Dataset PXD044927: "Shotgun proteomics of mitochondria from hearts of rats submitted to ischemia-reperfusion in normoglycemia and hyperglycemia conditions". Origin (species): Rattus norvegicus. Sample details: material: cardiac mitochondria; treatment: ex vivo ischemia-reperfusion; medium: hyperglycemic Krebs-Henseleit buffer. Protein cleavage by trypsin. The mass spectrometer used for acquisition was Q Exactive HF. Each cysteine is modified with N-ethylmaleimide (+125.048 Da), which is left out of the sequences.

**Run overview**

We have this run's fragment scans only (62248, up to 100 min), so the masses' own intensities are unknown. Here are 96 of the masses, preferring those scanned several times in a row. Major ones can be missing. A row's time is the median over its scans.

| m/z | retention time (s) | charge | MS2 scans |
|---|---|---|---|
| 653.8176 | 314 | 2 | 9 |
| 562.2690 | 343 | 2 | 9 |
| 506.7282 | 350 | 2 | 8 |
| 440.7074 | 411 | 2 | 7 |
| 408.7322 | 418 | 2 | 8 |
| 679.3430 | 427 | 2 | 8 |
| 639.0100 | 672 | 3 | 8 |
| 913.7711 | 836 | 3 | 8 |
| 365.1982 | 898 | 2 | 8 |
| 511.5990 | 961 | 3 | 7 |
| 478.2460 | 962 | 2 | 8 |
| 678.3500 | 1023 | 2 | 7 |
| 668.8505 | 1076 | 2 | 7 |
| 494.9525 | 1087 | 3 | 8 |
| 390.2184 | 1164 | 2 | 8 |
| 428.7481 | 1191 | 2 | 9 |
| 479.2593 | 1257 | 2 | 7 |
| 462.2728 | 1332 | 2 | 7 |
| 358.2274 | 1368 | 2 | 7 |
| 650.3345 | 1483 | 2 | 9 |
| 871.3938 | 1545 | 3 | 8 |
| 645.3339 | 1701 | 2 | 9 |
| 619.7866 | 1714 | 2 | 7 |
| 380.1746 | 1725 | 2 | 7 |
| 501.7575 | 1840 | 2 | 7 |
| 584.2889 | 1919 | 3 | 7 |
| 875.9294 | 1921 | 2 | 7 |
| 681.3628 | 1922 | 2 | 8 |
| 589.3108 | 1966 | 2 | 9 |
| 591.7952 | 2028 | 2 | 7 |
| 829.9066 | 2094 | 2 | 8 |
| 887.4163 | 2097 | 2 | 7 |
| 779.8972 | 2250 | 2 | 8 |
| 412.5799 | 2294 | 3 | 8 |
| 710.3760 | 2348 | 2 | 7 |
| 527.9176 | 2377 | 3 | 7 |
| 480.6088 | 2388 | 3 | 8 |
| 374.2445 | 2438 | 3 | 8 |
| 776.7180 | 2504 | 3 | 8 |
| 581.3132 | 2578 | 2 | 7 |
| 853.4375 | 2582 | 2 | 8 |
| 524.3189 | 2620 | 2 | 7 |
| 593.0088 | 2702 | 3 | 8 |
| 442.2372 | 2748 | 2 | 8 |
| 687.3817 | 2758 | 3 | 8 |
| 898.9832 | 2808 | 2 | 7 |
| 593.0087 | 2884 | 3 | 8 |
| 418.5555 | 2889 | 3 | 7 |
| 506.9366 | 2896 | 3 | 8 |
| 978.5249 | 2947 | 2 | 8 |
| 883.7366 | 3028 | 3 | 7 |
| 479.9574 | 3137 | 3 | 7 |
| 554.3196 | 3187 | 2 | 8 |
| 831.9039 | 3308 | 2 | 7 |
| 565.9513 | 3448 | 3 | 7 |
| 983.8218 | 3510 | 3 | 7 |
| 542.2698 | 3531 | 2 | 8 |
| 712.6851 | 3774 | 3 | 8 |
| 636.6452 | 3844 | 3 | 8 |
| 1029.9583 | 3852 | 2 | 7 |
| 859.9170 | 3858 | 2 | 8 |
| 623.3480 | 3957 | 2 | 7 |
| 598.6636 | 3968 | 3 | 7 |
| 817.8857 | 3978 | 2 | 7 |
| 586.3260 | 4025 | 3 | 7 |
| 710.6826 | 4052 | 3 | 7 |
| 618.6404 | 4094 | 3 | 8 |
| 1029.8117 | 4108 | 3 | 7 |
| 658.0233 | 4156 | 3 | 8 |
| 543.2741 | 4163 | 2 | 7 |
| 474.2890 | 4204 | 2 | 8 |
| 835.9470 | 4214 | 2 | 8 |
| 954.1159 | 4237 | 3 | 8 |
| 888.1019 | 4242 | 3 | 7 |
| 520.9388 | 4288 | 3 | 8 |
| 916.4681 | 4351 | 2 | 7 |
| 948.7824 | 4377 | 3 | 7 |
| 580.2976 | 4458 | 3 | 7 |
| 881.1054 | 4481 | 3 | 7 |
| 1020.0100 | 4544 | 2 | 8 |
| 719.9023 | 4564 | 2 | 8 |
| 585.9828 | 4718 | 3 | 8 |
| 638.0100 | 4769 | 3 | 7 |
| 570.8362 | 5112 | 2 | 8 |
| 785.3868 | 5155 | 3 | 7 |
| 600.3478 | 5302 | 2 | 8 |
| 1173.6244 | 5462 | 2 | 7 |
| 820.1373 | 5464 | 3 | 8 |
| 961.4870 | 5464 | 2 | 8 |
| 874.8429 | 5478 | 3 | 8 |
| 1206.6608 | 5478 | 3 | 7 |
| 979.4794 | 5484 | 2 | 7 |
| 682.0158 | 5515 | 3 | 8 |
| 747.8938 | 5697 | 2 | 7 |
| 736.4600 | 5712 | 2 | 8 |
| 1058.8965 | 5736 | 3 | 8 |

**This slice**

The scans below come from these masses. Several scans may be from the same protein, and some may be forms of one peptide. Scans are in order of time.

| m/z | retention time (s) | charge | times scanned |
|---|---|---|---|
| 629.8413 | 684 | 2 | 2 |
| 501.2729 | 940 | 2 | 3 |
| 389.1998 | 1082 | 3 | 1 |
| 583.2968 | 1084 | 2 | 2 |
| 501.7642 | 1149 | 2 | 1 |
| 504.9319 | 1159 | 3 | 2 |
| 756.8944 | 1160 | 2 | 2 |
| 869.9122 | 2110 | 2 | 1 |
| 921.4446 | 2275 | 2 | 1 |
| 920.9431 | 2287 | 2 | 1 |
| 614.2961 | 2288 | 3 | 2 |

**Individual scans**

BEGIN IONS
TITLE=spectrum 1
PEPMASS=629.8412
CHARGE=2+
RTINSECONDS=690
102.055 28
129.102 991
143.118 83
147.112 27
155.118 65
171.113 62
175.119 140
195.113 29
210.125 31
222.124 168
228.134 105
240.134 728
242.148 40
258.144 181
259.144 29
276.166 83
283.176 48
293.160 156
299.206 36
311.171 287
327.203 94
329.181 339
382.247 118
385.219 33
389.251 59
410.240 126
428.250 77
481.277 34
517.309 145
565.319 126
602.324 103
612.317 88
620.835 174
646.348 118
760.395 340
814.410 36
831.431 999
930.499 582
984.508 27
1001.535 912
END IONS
Ion assignments:
y1 +R	175.12
y2 +T	276.17
y3 +L	389.25
y4 +Q	517.31
y5 +E	646.35
y6 +N	760.40
y7 +A	831.43
y8 +V	930.50
y9 +A	1001.54
y10++ +K	565.32
b2 +EK	258.14
b3 +A	329.18
b4 +V	428.25
y7-NH3	814.41
y9-NH3	984.51
b2-H2O	240.13
b3-H2O	311.17
b4-H2O	410.24
b5-H2O	481.28
a1	102.06
parent-H2O++	620.84
int(AV-CO)	143.12
int(AV)	171.11
int(QL)	242.15
int(KAV)	299.21
Likeliest peptide: EKAVANEQLTR
Reliability: 0.99
Other candidates: none close

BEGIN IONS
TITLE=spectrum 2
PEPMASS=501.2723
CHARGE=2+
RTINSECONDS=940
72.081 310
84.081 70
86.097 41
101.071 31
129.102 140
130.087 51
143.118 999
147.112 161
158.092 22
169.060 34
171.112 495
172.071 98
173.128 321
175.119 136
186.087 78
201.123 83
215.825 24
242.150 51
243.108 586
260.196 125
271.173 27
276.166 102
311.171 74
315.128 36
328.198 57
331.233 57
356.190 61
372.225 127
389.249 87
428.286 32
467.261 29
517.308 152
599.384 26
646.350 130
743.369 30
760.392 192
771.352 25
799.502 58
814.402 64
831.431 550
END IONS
Against scan 1, the neutral mass is about 257.14 Da lighter. The peaks in common include that scan's y1, y2, y3, y4, y5, y6 and y7. Moved by the same mass: that scan's b4 to 171.11 (b2 here).
Ion assignments:
y1 +R	175.12
y2 +T	276.17
y3 +L	389.25
y4 +Q	517.31
y5 +E	646.35
y6 +N	760.39
y7 +A	831.43
b2 +AV	171.11
b3 +A	242.15
b4 +N	356.19
y1-NH3	158.09
y3-NH3	372.23
y6-NH3	743.37
y7-NH3	814.40
a2	143.12
a4	328.20
int(AN)	186.09
int(ANE)	315.13
imm(V)	72.08
imm(L/I)	86.10
imm(Q)	101.07
Likeliest peptide: AVANEQLTR
Reliability: 0.99
Other candidates: none close

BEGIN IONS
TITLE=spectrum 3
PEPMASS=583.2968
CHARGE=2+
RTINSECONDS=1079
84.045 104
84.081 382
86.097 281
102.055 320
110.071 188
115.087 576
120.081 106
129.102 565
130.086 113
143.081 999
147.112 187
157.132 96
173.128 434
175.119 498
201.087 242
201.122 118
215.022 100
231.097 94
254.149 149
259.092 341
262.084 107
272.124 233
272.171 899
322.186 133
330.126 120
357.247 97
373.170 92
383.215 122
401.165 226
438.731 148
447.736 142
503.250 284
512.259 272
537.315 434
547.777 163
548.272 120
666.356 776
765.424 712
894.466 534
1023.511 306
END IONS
Ion assignments:
y1 +R	175.12
y2 +F	322.19
y4 +SK	537.32
y5 +E	666.36
y6 +V	765.42
y6++	383.22
y7 +E	894.47
y7++	447.74
y8 +E	1023.51
y8++	512.26
y9++ +A	547.78
b2 +AA	143.08
b3 +E	272.12
b4 +E	401.17
y7-H2O++	438.73
y8-H2O++	503.25
a2	115.09
a4	373.17
int(AE)	201.09
int(EE-CO)	231.10
int(EE)	259.09
int(AEE)	330.13
imm(E-H2O)	84.05
imm(K-NH3)	84.08
imm(E)	102.06
imm(F)	120.08
Likeliest peptide: AAEEVESKFR
Reliability: 0.99
Other candidates: none close

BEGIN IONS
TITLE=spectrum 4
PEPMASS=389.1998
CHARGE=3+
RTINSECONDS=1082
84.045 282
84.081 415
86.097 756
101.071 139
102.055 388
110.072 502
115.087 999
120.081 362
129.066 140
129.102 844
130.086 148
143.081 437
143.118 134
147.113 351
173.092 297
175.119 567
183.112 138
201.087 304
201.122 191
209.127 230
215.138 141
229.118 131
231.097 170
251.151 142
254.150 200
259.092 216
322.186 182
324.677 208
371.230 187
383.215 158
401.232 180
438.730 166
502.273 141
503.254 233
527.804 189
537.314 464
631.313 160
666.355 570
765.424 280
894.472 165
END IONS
Same neutral mass as scan 3, at another charge and at about the same time. The peaks in common include that scan's b2, y1, y2, y4, y5, y6, y6++ and y7.
Ion assignments:
y1 +R	175.12
y2 +F	322.19
y4 +SK	537.31
y5 +E	666.36
y6 +V	765.42
y6++	383.22
y7 +E	894.47
b2 +AA	143.08
y5-H2O++	324.68
y7-H2O++	438.73
y8-H2O++	503.25
a2	115.09
int(AE-CO)	173.09
int(AE)	201.09
int(EV-CO)	201.12
int(EV)	229.12
int(EE-CO)	231.10
int(EE)	259.09
imm(E-H2O)	84.05
imm(K-NH3)	84.08
imm(E)	102.06
imm(F)	120.08
Likeliest peptide: AAEEVESKFR
Reliability: 0.99
Other candidates: none close

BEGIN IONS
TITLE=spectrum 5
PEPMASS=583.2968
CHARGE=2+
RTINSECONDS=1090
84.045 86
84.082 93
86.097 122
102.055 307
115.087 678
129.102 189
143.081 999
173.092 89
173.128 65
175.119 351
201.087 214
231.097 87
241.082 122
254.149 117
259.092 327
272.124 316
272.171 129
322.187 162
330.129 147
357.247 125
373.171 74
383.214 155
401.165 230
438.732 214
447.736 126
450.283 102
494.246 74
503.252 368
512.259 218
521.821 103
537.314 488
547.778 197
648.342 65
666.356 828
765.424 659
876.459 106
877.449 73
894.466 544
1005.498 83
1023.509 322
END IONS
Same precursor as scan 3 and at about the same time. Recurring here: scan 3's y5, y6, y6++, y7, y7++, y8, y8++ and y9++.
Ion assignments:
y1 +R	175.12
y2 +F	322.19
y3 +K	450.28
y4 +S	537.31
y5 +E	666.36
y6 +V	765.42
y6++	383.21
y7 +E	894.47
y7++	447.74
y8 +E	1023.51
y8++	512.26
y9++ +A	547.78
b2 +AA	143.08
b3 +E	272.12
b4 +E	401.17
y5-H2O	648.34
y7-H2O	876.46
y7-H2O++	438.73
y8-H2O	1005.50
y8-H2O++	503.25
a2	115.09
a4	373.17
int(AE-CO)	173.09
int(AE)	201.09
int(EE-CO)	231.10
int(EE-H2O)	241.08
int(EE)	259.09
int(AEE)	330.13
imm(E-H2O)	84.05
imm(K-NH3)	84.08
imm(E)	102.06
Likeliest peptide: AAEEVESKFR
Reliability: 0.99
Other candidates: none close

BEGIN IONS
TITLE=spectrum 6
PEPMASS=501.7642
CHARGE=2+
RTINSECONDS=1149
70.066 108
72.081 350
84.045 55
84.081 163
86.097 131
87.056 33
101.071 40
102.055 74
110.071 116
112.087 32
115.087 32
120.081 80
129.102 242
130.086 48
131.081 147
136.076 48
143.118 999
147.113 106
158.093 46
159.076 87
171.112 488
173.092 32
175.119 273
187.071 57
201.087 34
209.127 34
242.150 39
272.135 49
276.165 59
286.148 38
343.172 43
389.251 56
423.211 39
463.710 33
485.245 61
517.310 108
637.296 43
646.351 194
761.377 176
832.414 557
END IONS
Compared with scan 2, this peptide measures about 0.98 Da heavier. The peaks in common include scan 2's b2, b3, y1, y2, y3, y4 and y5. Shifted by that mass: that scan's y6 to 761.38, y7 to 832.41.
Ion assignments:
y1 +R	175.12
y2 +T	276.17
y3 +L	389.25
y4 +Q	517.31
y5 +E	646.35
y6 +N(deam)	761.38
y7 +A	832.41
b2 +AV	171.11
b3 +A	242.15
y1-NH3	158.09
a2	143.12
int(AN(deam)-CO)	159.08
int(AN(deam))	187.07
imm(V)	72.08
imm(E-H2O)	84.05
imm(L/I)	86.10
imm(Q)	101.07
imm(E)	102.06
imm(R-NH3)	112.09
Likeliest peptide: AVAN(deam)EQLTR
Reliability: 0.99
Other candidates: none close

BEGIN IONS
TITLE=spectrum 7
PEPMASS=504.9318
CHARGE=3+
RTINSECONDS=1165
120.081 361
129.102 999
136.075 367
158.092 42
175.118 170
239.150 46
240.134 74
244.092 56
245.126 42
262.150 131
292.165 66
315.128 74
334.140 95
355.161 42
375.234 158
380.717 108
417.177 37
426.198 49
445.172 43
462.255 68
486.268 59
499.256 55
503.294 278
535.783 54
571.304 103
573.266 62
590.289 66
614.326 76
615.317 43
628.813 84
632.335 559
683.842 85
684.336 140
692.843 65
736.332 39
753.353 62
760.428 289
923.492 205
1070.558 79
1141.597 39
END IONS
Ion assignments:
y1 +R	175.12
y2 +S	262.15
y3 +L	375.23
y4 +Q	503.29
y5 +E	632.34
y6 +K	760.43
y6++	380.72
y7 +Y	923.49
y7++	462.26
y8 +F	1070.56
y8++	535.78
y9 +A	1141.60
y9++	571.30
y10++ +D	628.81
y11++ +Q	692.84
b5	590.29
b6 +Y	753.35
y1-NH3	158.09
y2-NH3	245.13
y4-NH3	486.27
y5-H2O	614.33
y11-H2O++	683.84
y11-NH3++	684.34
b2-H2O	239.15
b2-NH3	240.13
b2-H2O++	120.08
b3-NH3	355.16
b4-NH3	426.20
b5-NH3	573.27
b6-NH3	736.33
parent-NH3+++	499.26
int(QD)	244.09
int(YK)	292.17
int(QDA)	315.13
int(DAF)	334.14
imm(Y)	136.08
Likeliest peptide: KQDAFYKEQLSR
Reliability: 0.99
Other candidates: none close

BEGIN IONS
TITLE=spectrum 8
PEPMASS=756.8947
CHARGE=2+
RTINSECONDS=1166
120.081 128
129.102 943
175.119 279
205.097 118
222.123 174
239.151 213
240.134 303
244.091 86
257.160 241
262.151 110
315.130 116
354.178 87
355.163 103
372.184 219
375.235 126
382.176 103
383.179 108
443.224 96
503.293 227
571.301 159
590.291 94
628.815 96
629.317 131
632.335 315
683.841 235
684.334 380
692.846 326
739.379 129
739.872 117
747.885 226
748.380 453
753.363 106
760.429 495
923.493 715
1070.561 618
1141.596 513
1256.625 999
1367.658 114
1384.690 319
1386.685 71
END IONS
Same neutral mass as scan 7, in a different charge state and at about the same time. The peaks in common include scan 7's y5, y6, y7, y8, y9, y9++, y10++ and y11++.
Ion assignments:
y1 +R	175.12
y2 +S	262.15
y3 +L	375.24
y4 +Q	503.29
y5 +E	632.34
y6 +K	760.43
y7 +Y	923.49
y8 +F	1070.56
y9 +A	1141.60
y9++	571.30
y10 +D	1256.63
y10++	628.82
y11 +Q	1384.69
y11++	692.85
b2 +KQ	257.16
b3 +D	372.18
b4 +A	443.22
b5 +F	590.29
y11-NH3	1367.66
y11-H2O++	683.84
y11-NH3++	684.33
b2-H2O	239.15
b2-NH3	240.13
b3-H2O	354.18
b3-NH3	355.16
parent-H2O++	747.89
parent-NH3++	748.38
int(QD)	244.09
int(QDA)	315.13
int(AFY)	382.18
imm(F)	120.08
y10++ isotope	629.32
Likeliest peptide: KQDAFYKEQLSR
Reliability: 0.99
Other candidates: none close

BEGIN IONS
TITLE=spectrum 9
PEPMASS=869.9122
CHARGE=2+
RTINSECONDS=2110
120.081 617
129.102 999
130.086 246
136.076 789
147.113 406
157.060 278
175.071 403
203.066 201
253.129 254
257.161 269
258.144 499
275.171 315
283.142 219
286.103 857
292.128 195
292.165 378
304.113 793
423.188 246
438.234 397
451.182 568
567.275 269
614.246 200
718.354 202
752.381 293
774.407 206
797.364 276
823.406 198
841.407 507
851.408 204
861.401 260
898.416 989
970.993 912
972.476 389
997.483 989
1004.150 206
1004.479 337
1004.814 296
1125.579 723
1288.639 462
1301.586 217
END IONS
Ion assignments:
y1 +K	147.11
y2 +Q	275.17
y3 +Y	438.23
y4 +E	567.28
y6 +TE	797.36
y7 +T	898.42
y8 +V	997.48
y9 +K	1125.58
y10 +Y	1288.64
y11++ +F	718.35
b2 +SS	175.07
b3 +E	304.11
b4 +F	451.18
b5 +Y	614.25
b7 +KV	841.41
b11	1301.59
y1-H2O	129.10
y1-NH3	130.09
y2-H2O	257.16
y2-NH3	258.14
b2-H2O	157.06
b3-H2O	286.10
a4	423.19
parent-NH3++	861.40
int(YQ)	292.13
int(YK)	292.17
imm(F)	120.08
imm(Y)	136.08
Likeliest peptide: SSEFYKVTTEEYQK
Reliability: 0.99
Other candidates: none close

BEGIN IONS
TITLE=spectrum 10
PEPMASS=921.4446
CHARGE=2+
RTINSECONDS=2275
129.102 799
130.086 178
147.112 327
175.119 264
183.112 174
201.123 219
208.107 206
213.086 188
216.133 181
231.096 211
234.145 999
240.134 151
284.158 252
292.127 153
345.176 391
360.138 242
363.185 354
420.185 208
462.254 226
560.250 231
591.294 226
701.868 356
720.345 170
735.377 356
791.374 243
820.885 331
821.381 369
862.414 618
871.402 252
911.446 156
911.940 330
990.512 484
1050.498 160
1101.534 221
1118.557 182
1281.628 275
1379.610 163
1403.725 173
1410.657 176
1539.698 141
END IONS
Ion assignments:
y1 +K	147.11
y2 +S	234.15
y3 +E	363.19
y4 +V	462.25
y5 +E	591.29
y6 +E	720.35
y7 +A	791.37
y8 +A	862.41
y9 +K	990.51
y10 +Q	1118.56
y11 +Y	1281.63
y12 +E	1410.66
y13 +E	1539.70
y14++ +T	820.89
y15++ +T	871.40
b2 +VT	201.12
b5 +TEE	560.25
b9	1050.50
b12 +AEE	1379.61
y1-H2O	129.10
y1-NH3	130.09
y2-H2O	216.13
y3-H2O	345.18
y10-NH3	1101.53
b2-H2O	183.11
b3-H2O	284.16
parent-H2O++	911.94
int(TE-H2O)	213.09
int(TE)	231.10
int(YQ)	292.13
int(TEE)	360.14
y14++ isotope	821.38
Likeliest peptide: VTTEEYQKAAEEVESK picked at isotope +1
Reliability: 0.99
Other candidates: none close

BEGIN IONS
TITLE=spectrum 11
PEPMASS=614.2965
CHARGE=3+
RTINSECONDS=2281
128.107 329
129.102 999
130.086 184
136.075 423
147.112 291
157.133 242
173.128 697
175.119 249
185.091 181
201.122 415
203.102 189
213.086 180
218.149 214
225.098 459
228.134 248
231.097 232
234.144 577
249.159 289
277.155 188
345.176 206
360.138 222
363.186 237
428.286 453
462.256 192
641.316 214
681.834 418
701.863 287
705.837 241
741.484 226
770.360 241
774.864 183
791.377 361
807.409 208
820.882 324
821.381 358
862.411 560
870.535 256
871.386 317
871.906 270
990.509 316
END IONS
Ion assignments:
y1 +K	147.11
y2 +S	234.14
y3 +E	363.19
y4 +V	462.26
y7 +AEE	791.38
y8 +A	862.41
y9 +K	990.51
y11++ +YQ	641.32
y12++ +E	705.84
y13++ +E	770.36
y14++ +T	820.88
b2 +VT	201.12
y1-H2O	129.10
y1-NH3	130.09
y3-H2O	345.18
a2	173.13
int(TT-H2O)	185.09
int(TT)	203.10
int(TE-H2O)	213.09
int(TE)	231.10
int(TEE)	360.14
imm(Y)	136.08
y14++ isotope	821.38
Likeliest peptide: VTTEEYQKAAEEVESK
Reliability: 0.99
Other candidates: none close

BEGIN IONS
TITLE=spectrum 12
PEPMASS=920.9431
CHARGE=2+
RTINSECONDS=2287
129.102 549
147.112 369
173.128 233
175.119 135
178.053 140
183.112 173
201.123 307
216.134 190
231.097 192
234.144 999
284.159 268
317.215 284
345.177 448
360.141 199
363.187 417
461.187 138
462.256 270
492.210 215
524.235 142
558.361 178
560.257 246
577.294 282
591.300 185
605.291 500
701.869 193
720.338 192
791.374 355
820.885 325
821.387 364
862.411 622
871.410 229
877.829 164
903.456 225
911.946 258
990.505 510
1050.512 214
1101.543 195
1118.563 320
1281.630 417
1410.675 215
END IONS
The same neutral mass as scan 11, at another charge and at about the same time. The peaks in common include scan 11's y1, y2, y3, y4, y7, y8, y9 and y14++.
Ion assignments:
y1 +K	147.11
y2 +S	234.14
y3 +E	363.19
y4 +V	462.26
y5 +E	591.30
y6 +E	720.34
y7 +A	791.37
y8 +A	862.41
y9 +K	990.51
y10 +Q	1118.56
y11 +Y	1281.63
y12 +E	1410.68
y14++ +TE	820.89
y15++ +T	871.41
b2 +VT	201.12
b5 +TEE	560.26
b9	1050.51
y1-H2O	129.10
y2-H2O	216.13
y3-H2O	345.18
y10-NH3	1101.54
b2-H2O	183.11
b3-H2O	284.16
a2	173.13
parent-H2O++	911.95
int(TE)	231.10
int(TEE)	360.14
int(TTEE)	461.19
y14++ isotope	821.39
Likeliest peptide: VTTEEYQKAAEEVESK
Reliability: 0.99
Other candidates: none close

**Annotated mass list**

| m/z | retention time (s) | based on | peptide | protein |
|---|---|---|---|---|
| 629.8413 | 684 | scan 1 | EKAVANEQLTR | Chchd3 |
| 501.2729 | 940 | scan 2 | AVANEQLTR | Chchd3 |
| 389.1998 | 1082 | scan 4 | AAEEVESKFR | Chchd3 |
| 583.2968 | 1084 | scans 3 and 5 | AAEEVESKFR | Chchd3 |
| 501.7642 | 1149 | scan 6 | AVAN(deam)EQLTR | Chchd3 |
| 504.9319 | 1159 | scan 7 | KQDAFYKEQLSR | Chchd3 |
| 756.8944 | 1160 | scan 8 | KQDAFYKEQLSR | Chchd3 |
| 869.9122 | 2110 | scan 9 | SSEFYKVTTEEYQK | Chchd3 |
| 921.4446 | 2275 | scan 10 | VTTEEYQKAAEEVESK picked at isotope +1 | Chchd3 |
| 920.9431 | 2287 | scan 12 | VTTEEYQKAAEEVESK | Chchd3 |
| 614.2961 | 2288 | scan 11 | VTTEEYQKAAEEVESK | Chchd3 |

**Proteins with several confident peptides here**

- Scans 1, 2, 3, 4, 5, 6, 7, 8, 9, 10, 11 and 12: 6 peptides of Coiled-coil-helix-coiled-coil-helix domain containing 3 (Chchd3, A0A8I6AD55). These scans cover residues 94-104, 141-152 and 157-180 of its 232 residues.